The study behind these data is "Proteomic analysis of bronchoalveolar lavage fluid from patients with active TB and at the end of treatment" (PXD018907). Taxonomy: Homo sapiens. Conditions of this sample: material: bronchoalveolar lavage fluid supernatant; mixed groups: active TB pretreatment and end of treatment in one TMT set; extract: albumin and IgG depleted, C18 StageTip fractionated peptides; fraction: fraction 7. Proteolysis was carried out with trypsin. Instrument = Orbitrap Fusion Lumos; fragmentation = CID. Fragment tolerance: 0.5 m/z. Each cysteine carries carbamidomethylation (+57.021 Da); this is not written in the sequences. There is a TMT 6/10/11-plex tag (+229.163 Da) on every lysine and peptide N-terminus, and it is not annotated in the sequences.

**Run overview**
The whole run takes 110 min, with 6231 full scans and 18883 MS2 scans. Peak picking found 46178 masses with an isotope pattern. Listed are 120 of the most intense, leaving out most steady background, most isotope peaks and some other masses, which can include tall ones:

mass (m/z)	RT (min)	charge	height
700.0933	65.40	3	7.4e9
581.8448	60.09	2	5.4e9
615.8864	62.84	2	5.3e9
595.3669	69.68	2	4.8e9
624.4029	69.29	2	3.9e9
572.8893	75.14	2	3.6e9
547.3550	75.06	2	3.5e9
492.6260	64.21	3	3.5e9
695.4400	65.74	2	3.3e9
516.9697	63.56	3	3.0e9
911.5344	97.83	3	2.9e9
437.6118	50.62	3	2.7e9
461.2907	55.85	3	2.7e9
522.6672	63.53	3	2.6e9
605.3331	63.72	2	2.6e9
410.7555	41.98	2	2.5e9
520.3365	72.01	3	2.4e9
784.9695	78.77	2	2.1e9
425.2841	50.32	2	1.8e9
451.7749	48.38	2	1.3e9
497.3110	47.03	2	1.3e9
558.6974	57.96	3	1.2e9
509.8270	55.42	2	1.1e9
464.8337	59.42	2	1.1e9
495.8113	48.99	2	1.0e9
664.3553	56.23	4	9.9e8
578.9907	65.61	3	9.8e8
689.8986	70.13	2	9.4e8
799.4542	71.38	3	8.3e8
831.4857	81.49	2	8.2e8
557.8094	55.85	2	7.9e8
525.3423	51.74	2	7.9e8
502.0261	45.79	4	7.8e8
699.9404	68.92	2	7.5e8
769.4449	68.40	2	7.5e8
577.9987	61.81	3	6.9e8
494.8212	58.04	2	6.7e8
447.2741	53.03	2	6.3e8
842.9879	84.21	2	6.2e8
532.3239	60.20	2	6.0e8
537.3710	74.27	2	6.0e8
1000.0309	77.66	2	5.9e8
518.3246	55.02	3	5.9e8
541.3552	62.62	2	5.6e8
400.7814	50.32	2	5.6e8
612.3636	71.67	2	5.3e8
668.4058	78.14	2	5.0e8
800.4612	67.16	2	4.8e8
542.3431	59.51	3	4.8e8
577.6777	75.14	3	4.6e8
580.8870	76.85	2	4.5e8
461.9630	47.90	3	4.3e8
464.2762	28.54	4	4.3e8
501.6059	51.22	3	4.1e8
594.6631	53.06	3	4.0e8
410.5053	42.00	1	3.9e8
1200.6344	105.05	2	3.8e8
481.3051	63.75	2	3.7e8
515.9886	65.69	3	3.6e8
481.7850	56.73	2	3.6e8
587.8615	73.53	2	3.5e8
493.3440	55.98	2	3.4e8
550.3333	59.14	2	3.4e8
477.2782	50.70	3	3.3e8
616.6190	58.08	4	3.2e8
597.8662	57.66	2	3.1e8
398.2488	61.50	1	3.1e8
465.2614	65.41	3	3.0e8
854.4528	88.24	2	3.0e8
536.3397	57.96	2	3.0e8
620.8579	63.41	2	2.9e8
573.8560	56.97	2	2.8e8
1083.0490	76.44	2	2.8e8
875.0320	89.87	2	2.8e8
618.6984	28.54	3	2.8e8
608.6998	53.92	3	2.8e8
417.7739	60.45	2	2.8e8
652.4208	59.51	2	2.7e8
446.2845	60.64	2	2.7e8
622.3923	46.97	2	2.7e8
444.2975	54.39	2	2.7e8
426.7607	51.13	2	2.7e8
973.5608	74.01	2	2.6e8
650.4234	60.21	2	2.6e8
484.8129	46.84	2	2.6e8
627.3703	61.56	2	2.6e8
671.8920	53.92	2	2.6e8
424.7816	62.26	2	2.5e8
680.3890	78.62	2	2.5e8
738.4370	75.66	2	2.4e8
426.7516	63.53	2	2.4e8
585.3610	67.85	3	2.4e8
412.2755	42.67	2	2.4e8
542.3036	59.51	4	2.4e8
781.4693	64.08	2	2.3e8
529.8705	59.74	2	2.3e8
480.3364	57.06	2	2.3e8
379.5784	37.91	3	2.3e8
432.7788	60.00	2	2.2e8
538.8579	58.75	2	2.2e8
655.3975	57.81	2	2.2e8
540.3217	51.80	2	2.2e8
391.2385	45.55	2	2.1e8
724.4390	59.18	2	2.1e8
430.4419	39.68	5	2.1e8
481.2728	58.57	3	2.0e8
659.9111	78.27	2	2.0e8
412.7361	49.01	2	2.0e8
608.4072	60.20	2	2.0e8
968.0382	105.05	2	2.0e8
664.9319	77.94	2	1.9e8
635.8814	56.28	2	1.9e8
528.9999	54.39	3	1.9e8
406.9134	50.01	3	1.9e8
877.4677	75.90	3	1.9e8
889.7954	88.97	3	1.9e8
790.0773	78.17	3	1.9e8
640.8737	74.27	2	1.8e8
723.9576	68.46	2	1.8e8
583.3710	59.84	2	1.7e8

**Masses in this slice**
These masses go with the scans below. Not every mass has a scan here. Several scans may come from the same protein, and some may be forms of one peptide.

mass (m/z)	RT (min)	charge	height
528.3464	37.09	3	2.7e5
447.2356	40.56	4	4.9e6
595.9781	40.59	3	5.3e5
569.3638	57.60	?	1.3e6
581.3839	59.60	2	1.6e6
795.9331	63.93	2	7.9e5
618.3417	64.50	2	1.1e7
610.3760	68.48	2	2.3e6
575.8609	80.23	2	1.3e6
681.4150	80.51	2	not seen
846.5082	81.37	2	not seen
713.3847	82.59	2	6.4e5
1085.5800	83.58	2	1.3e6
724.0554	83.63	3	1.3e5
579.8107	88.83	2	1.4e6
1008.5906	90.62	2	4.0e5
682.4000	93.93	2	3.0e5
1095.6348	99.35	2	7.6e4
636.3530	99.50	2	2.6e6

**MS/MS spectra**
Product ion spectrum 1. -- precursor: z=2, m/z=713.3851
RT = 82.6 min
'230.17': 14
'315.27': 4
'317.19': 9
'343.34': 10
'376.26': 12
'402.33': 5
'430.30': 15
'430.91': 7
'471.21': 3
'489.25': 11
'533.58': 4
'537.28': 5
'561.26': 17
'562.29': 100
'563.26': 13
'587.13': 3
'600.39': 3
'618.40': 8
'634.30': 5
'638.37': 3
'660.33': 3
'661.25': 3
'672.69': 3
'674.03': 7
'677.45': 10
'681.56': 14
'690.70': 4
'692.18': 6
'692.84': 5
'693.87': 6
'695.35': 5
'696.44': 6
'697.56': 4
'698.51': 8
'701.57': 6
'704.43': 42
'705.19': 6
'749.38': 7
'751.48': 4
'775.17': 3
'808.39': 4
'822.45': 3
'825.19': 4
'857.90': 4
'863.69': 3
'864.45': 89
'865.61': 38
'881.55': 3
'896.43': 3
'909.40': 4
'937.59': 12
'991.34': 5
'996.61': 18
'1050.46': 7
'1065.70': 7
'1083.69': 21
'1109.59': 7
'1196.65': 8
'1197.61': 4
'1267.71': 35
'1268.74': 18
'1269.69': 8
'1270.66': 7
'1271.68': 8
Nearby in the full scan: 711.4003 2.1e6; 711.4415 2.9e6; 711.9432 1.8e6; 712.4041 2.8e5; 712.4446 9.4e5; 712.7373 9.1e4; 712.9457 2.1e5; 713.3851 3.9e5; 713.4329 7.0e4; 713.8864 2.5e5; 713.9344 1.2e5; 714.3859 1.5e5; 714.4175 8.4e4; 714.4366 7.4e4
Proposed sequence: SLMGMDWK
ID confidence: 99%
Source protein: Probable serine carboxypeptidase CPVL (CPVL, Q9H3G5)
Peak labels: b1 317.19; y1 376.26; a2 402.33; b2 430.30; b3 561.26; y2 562.29; y2 isotope 563.26; b4-H2O 600.39; b4 618.40; y3-NH3 660.33; y3 677.45; precursor-H2O++ 704.43; b5 749.38; y4 808.39; b6 864.45; y6 996.61; b7 1050.46; y7 1109.59

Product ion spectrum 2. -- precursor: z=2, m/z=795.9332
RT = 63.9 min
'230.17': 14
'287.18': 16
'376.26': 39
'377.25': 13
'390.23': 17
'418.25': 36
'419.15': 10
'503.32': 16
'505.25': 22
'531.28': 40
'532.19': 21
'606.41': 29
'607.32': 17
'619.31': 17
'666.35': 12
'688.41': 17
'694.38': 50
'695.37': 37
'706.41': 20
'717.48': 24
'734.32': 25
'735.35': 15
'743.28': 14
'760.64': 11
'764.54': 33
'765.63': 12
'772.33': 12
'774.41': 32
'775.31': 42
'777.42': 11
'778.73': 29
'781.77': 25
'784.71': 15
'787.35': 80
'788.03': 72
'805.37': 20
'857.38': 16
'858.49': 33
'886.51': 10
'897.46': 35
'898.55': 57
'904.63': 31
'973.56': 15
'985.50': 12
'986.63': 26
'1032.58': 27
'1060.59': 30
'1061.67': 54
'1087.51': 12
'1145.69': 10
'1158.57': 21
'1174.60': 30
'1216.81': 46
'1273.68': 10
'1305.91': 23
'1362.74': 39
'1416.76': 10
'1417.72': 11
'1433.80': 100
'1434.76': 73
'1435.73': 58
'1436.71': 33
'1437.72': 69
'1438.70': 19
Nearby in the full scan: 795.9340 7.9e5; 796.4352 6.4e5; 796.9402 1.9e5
Proposed sequence: GMLYYQTEK
ID confidence: 99%
Source protein: Neutrophil cytosol factor 2 (NCF2, P19878)
Peak labels: b1 287.18; y1 376.26; y1 isotope 377.25; a2 390.23; b2 418.25; b2 isotope 419.15; a3 503.32; y2 505.25; b3 531.28; y3 606.41; a4 666.35; b4 694.38; y4-NH3 717.48; y4 734.32; y4 isotope 735.35; precursor-H2O++ 787.35; b5 857.38; y5 897.46; b6 985.50; y6 1060.59

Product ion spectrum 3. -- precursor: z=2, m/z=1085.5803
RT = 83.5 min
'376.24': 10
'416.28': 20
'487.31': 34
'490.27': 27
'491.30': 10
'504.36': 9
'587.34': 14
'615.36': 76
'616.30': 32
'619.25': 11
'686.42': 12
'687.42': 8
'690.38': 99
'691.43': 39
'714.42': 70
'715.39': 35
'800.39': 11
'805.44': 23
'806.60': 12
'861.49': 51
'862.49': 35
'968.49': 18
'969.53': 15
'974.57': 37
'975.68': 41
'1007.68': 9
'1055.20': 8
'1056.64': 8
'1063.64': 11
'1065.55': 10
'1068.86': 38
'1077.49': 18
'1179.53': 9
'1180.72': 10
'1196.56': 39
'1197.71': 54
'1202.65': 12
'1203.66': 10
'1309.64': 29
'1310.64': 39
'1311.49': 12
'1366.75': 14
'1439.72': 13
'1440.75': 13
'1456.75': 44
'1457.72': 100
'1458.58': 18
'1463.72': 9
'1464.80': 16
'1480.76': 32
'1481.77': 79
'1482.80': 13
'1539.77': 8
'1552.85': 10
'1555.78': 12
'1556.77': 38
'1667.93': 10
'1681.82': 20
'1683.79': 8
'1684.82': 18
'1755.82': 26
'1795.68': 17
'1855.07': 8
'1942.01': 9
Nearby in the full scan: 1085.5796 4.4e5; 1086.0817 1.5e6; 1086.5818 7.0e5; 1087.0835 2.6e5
Proposed sequence: SVAQVFLNNYDAENK
ID confidence: 99%
Source protein: Myeloblastin (PRTN3, P24158)
Peak labels: y1 376.24; b2 416.28; b3 487.31; y2 490.27; y2 isotope 491.30; a4 587.34; b4 615.36; b4 isotope 616.30; y3 619.25; a5 686.42; y4 690.38; y4 isotope 691.43; b5 714.42; b5 isotope 715.39; y5 805.44; y5 isotope 806.60; b6 861.49; b6 isotope 862.49; y6 968.49; b7 974.57; y7-NH3 1065.55; y8-NH3 1179.53; y8 1196.56; b9 1202.65; b9 isotope 1203.66; y9 1309.64; y10-NH3 1439.72; y10-NH3 isotope 1440.75; y10 1456.75; b11-NH3 1463.72; b11 1480.76; y11 1555.78; y12 1683.79

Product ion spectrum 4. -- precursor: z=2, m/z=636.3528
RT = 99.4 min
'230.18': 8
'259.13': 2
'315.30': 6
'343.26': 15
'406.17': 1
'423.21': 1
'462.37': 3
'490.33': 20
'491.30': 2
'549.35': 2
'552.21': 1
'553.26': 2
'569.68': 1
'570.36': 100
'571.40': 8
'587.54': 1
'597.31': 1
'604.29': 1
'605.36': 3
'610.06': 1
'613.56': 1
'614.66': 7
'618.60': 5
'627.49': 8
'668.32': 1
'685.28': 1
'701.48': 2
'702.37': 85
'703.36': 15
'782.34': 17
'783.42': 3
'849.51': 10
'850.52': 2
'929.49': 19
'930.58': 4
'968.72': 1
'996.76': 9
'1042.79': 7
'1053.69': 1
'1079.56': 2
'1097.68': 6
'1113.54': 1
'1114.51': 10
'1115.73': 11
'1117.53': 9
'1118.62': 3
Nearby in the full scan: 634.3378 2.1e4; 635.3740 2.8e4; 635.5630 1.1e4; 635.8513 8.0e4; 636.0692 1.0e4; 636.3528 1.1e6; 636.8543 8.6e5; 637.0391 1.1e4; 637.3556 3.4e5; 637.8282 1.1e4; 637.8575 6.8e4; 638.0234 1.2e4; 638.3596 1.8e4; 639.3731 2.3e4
Proposed sequence: LFPDFFTR
ID confidence: 99%
Source protein: Myeloblastin (PRTN3, P24158)
Peak labels: a1 315.30; b1 343.26; a2 462.37; b2 490.33; b2 isotope 491.30; y4-NH3 553.26; y4 570.36; y4 isotope 571.40; precursor-H2O++ 627.49; b4 702.37; b4 isotope 703.36; y6 782.34; y6 isotope 783.42; b5 849.51; b5 isotope 850.52; y7 929.49; y7 isotope 930.58; b6 996.76; b7-H2O 1079.56; b7 1097.68

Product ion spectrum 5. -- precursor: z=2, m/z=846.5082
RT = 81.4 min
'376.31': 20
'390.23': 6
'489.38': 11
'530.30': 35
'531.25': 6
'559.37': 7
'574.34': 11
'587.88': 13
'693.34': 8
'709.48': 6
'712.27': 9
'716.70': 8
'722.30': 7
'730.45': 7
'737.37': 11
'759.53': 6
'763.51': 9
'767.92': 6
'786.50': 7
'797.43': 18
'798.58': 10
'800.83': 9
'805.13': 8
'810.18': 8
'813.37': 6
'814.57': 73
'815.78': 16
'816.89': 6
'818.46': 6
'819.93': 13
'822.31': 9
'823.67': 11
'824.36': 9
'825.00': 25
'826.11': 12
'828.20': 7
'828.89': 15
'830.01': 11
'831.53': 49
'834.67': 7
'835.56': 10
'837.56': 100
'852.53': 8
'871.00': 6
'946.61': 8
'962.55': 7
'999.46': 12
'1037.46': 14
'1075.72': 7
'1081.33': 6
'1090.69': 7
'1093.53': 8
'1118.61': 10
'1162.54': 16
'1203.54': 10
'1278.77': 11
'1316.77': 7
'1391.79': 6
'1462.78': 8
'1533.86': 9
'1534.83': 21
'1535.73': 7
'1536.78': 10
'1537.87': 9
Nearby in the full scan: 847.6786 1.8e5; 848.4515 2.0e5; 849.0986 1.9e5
Proposed sequence: AIGGAFSEQILK
ID confidence: 99%
Source protein: NADP-dependent malic enzyme (ME1, P48163)
Peak labels: y1 376.31; y2 489.38; y4 730.45; precursor-H2O++ 837.56; y6 946.61; b8 962.55; y7-H2O 1075.72; b9 1090.69; y7 1093.53; b10 1203.54; y10 1278.77; b11 1316.77; y11 1391.79

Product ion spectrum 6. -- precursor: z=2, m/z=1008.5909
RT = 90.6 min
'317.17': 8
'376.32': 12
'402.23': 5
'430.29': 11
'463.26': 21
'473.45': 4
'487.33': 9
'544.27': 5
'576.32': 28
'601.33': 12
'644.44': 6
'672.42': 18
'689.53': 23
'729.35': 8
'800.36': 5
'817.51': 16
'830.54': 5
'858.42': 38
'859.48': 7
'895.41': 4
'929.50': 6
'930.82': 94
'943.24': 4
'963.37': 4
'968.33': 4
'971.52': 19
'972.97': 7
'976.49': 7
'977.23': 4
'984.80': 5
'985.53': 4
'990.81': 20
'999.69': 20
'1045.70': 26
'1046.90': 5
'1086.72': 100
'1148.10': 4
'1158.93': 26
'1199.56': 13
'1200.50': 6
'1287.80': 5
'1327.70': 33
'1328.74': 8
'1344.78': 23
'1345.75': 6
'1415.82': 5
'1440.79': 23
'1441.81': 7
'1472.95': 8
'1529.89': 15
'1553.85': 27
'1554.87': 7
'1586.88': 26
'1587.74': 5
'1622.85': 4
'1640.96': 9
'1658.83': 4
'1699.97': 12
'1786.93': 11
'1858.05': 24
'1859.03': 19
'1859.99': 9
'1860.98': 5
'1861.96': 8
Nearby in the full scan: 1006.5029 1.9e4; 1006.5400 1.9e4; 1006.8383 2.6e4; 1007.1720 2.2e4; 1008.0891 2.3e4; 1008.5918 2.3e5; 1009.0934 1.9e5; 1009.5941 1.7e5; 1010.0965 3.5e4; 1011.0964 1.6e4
Proposed sequence: SIGGGAGEIDLQILSK
ID confidence: 99%
Source protein: Histamine N-methyltransferase (HNMT, P50135)
Peak labels: b1 317.17; y1 376.32; a2 402.23; b2 430.29; y2 463.26; b3 487.33; b4 544.27; y3 576.32; b5 601.33; b6 672.42; y4 689.53; b7 729.35; y5 817.51; a8 830.54; b8 858.42; b8 isotope 859.48; y6 930.82; b9 971.52; precursor-H2O++ 999.69; y7 1045.70; y7 isotope 1046.90; b10 1086.72; b11 1199.56; b11 isotope 1200.50; y9 1287.80; b12 1327.70; b12 isotope 1328.74; y10 1344.78; y10 isotope 1345.75; y11 1415.82; b13 1440.79; b13 isotope 1441.81; y12 1472.95; y13 1529.89; b14 1553.85; b14 isotope 1554.87; y14 1586.88; y14 isotope 1587.74; b15-H2O 1622.85; b15 1640.96; y15 1699.97

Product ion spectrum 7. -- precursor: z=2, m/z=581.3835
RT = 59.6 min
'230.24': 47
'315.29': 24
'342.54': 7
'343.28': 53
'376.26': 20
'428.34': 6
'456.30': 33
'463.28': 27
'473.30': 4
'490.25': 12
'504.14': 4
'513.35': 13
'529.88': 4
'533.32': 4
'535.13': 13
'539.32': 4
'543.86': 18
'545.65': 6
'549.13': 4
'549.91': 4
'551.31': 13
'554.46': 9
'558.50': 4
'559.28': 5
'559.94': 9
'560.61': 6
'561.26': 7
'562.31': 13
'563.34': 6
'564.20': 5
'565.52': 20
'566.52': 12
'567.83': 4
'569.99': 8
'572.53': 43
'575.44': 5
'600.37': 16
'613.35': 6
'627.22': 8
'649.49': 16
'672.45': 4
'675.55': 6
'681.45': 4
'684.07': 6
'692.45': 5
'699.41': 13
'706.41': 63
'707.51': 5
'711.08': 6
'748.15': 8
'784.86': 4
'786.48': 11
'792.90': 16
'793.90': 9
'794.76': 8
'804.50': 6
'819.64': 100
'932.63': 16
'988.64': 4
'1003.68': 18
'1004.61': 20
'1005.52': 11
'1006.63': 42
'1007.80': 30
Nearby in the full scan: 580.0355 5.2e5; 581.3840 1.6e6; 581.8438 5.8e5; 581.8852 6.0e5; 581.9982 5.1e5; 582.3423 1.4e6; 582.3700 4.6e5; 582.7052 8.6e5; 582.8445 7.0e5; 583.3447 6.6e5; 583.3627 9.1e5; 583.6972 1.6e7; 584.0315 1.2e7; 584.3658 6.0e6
Proposed sequence: IIGSVSK
ID confidence: 99%
Source protein: Amyloid beta precursor like protein 2 (APLP2, Q06481)
Peak labels: a1 315.29; b1 343.28; y1 376.26; a2 428.34; b2 456.30; y2 463.28; b3 513.35; y3 562.31; precursor-H2O++ 572.53; b4 600.37; y4 649.49; b5-H2O 681.45; b5 699.41; y5 706.41; y5 isotope 707.51; b6 786.48; y6 819.64

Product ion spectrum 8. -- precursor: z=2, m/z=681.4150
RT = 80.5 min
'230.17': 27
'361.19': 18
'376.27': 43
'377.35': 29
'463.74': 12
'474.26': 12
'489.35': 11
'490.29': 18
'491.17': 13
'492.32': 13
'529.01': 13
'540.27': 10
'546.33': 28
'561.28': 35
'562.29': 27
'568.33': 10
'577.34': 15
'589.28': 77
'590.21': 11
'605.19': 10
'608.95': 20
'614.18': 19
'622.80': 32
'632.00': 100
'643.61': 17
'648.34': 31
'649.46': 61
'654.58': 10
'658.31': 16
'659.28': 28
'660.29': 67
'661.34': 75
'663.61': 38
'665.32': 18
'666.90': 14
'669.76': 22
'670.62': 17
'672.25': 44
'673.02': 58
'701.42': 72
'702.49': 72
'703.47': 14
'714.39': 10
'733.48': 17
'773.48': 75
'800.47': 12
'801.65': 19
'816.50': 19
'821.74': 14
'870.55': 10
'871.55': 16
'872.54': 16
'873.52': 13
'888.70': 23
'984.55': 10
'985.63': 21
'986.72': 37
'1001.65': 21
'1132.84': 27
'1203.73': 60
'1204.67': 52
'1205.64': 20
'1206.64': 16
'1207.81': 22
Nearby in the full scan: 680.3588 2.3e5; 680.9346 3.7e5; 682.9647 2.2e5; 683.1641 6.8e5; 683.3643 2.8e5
Proposed sequence: MLDNLGLK
ID confidence: 99%
Source protein: Histamine N-methyltransferase (HNMT, P50135)
Peak labels: b1 361.19; y1 376.27; b2 474.26; y2 489.35; y3 546.33; a3 561.28; b3 589.28; b3 isotope 590.21; precursor-H2O++ 672.25; y5 773.48; b5 816.50; y6-H2O 870.55; y7-NH3 984.55; y7 1001.65

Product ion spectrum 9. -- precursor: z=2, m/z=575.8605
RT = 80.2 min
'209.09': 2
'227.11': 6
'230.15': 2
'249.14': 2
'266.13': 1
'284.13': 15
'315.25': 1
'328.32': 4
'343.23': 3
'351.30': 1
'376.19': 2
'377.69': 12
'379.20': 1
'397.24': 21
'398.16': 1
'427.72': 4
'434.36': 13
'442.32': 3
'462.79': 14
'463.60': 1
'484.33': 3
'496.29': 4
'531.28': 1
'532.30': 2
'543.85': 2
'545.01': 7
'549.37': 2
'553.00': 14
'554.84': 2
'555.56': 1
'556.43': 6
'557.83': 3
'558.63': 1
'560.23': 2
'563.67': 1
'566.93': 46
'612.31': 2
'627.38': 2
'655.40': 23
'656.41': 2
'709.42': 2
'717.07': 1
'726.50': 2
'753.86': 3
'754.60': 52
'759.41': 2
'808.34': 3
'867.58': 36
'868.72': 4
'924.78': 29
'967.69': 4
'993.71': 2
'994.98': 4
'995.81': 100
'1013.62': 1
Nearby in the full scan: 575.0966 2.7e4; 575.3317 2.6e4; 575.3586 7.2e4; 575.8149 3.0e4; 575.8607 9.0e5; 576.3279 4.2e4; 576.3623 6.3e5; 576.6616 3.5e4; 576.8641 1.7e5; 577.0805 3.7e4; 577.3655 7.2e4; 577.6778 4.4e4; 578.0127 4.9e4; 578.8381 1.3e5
Proposed sequence: LVNVVLGAH
ID confidence: 99%
Source protein: Myeloblastin (PRTN3, P24158)
Peak labels: y2 227.11; y3 284.13; b1 343.23; y4 397.24; y4 isotope 398.16; b2 442.32; y5 496.29; b3 556.43; precursor-H2O++ 566.93; b4 655.40; b4 isotope 656.41; y7 709.42; b5 754.60; y8 808.34; b6 867.58; b6 isotope 868.72; b7 924.78; a8 967.69; b8 995.81

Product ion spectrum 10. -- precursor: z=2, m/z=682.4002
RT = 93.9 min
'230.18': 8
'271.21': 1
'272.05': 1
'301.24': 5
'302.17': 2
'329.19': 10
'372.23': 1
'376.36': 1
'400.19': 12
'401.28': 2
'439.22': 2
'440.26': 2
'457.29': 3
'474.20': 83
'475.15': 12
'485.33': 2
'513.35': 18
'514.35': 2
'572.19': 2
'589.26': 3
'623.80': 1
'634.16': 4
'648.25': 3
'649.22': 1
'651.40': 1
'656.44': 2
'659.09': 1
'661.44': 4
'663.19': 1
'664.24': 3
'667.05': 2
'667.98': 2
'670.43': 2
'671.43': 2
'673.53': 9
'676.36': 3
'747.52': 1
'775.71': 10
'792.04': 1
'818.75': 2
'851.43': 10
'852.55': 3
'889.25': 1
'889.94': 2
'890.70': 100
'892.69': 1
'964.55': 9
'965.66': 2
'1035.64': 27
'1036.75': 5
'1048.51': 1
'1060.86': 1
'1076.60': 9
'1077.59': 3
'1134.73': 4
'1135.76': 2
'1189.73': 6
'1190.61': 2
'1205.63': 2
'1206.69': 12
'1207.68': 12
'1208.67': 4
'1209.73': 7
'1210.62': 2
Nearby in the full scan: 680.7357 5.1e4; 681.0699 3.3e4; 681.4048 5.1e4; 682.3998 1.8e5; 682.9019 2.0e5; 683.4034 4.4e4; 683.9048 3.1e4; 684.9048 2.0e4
Proposed sequence: VALYVDWIR
ID confidence: 99%
Source protein: Myeloblastin (PRTN3, P24158)
Peak labels: a1 301.24; b1 329.19; b2 400.19; b2 isotope 401.28; y3-NH3 457.29; y3 474.20; y3 isotope 475.15; b3 513.35; b3 isotope 514.35; y4 589.26; y5-H2O 670.43; precursor-H2O++ 673.53; b4 676.36; b5 775.71; y6 851.43; y6 isotope 852.55; b6 890.70; y7 964.55; y7 isotope 965.66; y8 1035.64; y8 isotope 1036.75; b7 1076.60; b7 isotope 1077.59; b8 1189.73; b8 isotope 1190.61

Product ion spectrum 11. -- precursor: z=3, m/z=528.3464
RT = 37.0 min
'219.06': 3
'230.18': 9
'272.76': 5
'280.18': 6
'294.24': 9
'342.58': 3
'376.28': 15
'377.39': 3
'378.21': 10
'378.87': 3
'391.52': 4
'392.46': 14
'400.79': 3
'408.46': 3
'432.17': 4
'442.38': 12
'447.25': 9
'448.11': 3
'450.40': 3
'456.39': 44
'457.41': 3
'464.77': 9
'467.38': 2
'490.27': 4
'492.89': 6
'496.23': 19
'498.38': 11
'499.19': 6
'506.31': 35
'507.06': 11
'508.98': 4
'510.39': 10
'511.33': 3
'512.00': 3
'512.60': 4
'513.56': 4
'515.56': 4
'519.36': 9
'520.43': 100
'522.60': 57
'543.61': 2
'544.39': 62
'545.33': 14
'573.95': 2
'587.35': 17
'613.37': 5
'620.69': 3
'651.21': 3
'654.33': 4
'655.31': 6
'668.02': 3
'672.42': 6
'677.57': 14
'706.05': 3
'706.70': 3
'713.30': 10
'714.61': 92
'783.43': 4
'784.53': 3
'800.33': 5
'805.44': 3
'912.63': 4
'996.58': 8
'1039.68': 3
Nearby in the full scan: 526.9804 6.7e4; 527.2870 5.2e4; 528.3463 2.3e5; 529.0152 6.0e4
Proposed sequence: KPVQQPAK
ID confidence: 99%
Source protein: Lysosome-associated membrane glycoprotein 3 (LAMP3, Q9UQV4)
Peak labels: b1++ 294.24; y1 376.28; y1 isotope 377.39; b3++ or y5-NH3++ 392.46; y5++ 400.79; y2 447.25; y2 isotope 448.11; y6++ 450.40; b4++ 456.39; b5++ 520.43; precursor-H2O+++ 522.60; y3 544.39; y3 isotope 545.33; b1 587.35; y4 672.42; y7 996.58; b5 1039.68

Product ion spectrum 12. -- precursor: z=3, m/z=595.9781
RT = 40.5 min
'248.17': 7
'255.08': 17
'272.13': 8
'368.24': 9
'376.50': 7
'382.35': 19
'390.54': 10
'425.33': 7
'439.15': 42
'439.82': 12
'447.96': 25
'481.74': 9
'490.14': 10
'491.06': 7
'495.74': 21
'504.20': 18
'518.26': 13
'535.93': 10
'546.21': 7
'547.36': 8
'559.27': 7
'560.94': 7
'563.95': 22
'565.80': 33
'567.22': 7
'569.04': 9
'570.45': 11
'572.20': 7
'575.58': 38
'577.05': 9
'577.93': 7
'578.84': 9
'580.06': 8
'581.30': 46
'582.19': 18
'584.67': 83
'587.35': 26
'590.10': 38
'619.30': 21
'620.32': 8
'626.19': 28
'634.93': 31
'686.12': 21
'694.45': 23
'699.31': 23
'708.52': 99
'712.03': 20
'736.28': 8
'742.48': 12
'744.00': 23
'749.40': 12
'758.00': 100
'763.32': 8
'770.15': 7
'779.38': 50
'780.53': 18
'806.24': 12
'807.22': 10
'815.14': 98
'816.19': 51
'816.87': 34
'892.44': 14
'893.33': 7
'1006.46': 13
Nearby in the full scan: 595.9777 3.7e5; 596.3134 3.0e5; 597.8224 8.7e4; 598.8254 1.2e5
Proposed sequence: CRPHNICTFVPR
ID confidence: 99%
Source protein: Myeloblastin (PRTN3, P24158)
Peak labels: y2-NH3 255.08; y2 272.13; b5++ 447.96; b6++ or y8++ 504.20; y4 or a2 518.26; b2 546.21; y9++ 572.20; b7++ 584.67; precursor-H2O+++ 590.10; y5 619.30; y5 isotope 620.32; b8++ 634.93; y11++ or b9-H2O++ 699.31; b9++ 708.52; b10++ 758.00; b4-NH3 763.32; y6 779.38; y7 892.44; y7 isotope 893.33; y8 1006.46

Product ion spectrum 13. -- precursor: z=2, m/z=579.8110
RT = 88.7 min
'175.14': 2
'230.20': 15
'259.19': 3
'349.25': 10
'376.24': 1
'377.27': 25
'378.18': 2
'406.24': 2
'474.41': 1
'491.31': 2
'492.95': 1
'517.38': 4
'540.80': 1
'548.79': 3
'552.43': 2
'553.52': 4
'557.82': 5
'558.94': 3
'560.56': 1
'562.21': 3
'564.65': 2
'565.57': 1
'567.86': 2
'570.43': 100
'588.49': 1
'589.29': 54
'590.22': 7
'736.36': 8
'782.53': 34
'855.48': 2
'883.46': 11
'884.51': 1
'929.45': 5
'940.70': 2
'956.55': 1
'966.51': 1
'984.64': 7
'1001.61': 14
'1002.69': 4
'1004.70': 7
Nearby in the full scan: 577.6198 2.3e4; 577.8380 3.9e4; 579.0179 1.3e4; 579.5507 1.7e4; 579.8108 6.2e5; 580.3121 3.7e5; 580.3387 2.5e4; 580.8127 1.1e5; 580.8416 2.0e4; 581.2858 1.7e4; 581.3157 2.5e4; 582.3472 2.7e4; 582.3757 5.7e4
Against scan 4, the neutral mass is about 113.08 Da lighter. Recurring here: scan 4's y4 and y6. Shifted by that mass: scan 4's b2 to 377.27 (b1 here), b4 to 589.29 (b3 here), b5 to 736.36 (b4 here), b6 to 883.46 (b5 here), b7 to 984.64 (b6 here).
Proposed sequence: FPDFFTR
ID confidence: 99%
Source protein: Myeloblastin (PRTN3, P24158)
Peak labels: y1 175.14; y2-NH3 259.19; a1 349.25; b1 377.27; b1 isotope 378.18; y4 570.43; b3 589.29; b3 isotope 590.22; b4 736.36; y6 782.53; b5 883.46; b5 isotope 884.51; b6 984.64

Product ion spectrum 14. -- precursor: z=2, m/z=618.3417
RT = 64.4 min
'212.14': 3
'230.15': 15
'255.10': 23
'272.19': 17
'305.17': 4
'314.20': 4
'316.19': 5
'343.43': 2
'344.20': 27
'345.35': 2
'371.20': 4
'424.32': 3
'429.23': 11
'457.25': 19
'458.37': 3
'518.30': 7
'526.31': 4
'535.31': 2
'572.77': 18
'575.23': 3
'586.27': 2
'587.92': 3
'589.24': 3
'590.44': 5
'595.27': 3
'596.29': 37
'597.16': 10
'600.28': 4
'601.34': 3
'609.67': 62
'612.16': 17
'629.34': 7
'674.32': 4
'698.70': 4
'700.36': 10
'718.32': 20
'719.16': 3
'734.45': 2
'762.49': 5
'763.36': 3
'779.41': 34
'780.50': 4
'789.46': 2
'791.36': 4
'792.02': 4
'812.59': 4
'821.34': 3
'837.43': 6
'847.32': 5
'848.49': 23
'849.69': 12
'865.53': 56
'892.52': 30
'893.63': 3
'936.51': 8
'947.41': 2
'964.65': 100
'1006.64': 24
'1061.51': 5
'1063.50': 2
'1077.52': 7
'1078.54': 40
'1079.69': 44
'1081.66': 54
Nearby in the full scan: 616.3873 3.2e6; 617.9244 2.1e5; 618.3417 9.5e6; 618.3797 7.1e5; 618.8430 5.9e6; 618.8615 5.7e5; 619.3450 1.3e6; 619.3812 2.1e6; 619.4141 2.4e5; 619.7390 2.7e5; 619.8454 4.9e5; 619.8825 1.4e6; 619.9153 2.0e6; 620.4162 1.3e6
Relative to scan 12, this peptide measures about 550.24 Da lighter. Recurring here: that scan's y2, y6 and y7.
Proposed sequence: NICTFVPR
ID confidence: 99%
Source protein: Myeloblastin (PRTN3, P24158)
Peak labels: y2-NH3 255.10; y2 272.19; a1 316.19; b1 344.20; y3 371.20; a2 429.23; b2 457.25; b2 isotope 458.37; y4 518.30; b3-NH3 600.28; precursor-H2O++ 609.67; b4-H2O 700.36; b4 718.32; b4 isotope 719.16; y6 779.41; y6 isotope 780.50; a5 837.43; b5-NH3 848.49; b5 865.53; y7 892.52; y7 isotope 893.63; a6 936.51; b6-NH3 947.41; b6 964.65; b7 1061.51

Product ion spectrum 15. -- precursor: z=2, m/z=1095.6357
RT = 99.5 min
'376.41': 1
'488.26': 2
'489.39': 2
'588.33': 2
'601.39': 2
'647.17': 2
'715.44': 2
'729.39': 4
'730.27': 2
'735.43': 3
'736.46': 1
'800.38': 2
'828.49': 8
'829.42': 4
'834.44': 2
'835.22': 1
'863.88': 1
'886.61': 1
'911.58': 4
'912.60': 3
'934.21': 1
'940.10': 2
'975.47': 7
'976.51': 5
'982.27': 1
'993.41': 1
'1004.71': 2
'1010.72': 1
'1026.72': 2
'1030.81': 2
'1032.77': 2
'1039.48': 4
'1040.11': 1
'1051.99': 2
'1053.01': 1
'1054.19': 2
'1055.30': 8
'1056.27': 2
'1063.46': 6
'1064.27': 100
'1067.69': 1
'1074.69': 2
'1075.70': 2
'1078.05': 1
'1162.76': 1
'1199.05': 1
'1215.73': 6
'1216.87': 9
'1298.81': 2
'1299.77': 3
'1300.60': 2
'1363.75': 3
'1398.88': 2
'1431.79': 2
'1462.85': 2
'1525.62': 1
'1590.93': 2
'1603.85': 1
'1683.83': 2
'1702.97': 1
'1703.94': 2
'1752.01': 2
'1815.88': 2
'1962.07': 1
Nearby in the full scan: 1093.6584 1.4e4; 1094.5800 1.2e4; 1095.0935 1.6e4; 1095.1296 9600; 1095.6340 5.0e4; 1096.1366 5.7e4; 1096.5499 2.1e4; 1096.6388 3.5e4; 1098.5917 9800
Proposed sequence: EELQVM[Oxidation]PGNIVFVLK
ID confidence: 99%
Source protein: Neutrophil cytosol factor 2 (NCF2, P19878)
Peak labels: y2 489.39; y3 588.33; b3 601.39; b4 729.39; b4 isotope 730.27; y4 735.43; y4 isotope 736.46; b5 828.49; b5 isotope 829.42; b6 975.47; y9 1215.73

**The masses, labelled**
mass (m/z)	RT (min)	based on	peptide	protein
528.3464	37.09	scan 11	KPVQQPAK	LAMP3
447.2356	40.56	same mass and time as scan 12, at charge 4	CRPHNICTFVPR	PRTN3
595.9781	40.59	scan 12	CRPHNICTFVPR	PRTN3
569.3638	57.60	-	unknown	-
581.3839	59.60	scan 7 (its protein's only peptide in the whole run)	IIGSVSK	APLP2 (rests on one peptide)
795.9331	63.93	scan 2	GMLYYQTEK	NCF2
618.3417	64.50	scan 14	NICTFVPR	PRTN3
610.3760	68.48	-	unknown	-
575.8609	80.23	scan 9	LVNVVLGAH	PRTN3
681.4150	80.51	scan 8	MLDNLGLK	HNMT
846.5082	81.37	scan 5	AIGGAFSEQILK	ME1
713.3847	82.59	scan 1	SLMGMDWK	CPVL
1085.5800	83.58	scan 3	SVAQVFLNNYDAENK	PRTN3
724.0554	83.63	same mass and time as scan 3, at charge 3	SVAQVFLNNYDAENK	PRTN3
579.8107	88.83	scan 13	FPDFFTR	PRTN3
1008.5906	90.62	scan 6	SIGGGAGEIDLQILSK	HNMT
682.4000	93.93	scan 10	VALYVDWIR	PRTN3
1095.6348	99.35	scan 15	EELQVM[Oxidation]PGNIVFVLK	NCF2
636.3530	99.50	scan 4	LFPDFFTR	PRTN3

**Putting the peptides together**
- Scans 2 and 15: 2 peptides of Neutrophil cytosol factor 2 (NCF2, P19878). These scans cover residues 78-86 and 257-271 of its 526 residues.
- Scans 3, 4, 9, 10, 12, 13 and 14: 7 peptides of Myeloblastin (PRTN3, P24158). These scans cover residues 80-88, 101-115, 182-193 and 228-244 of its 256 residues.
- Scans 6 and 8: 2 peptides of Histamine N-methyltransferase (HNMT, P50135). These scans cover residues 58-73 and 207-214 of its 292 residues.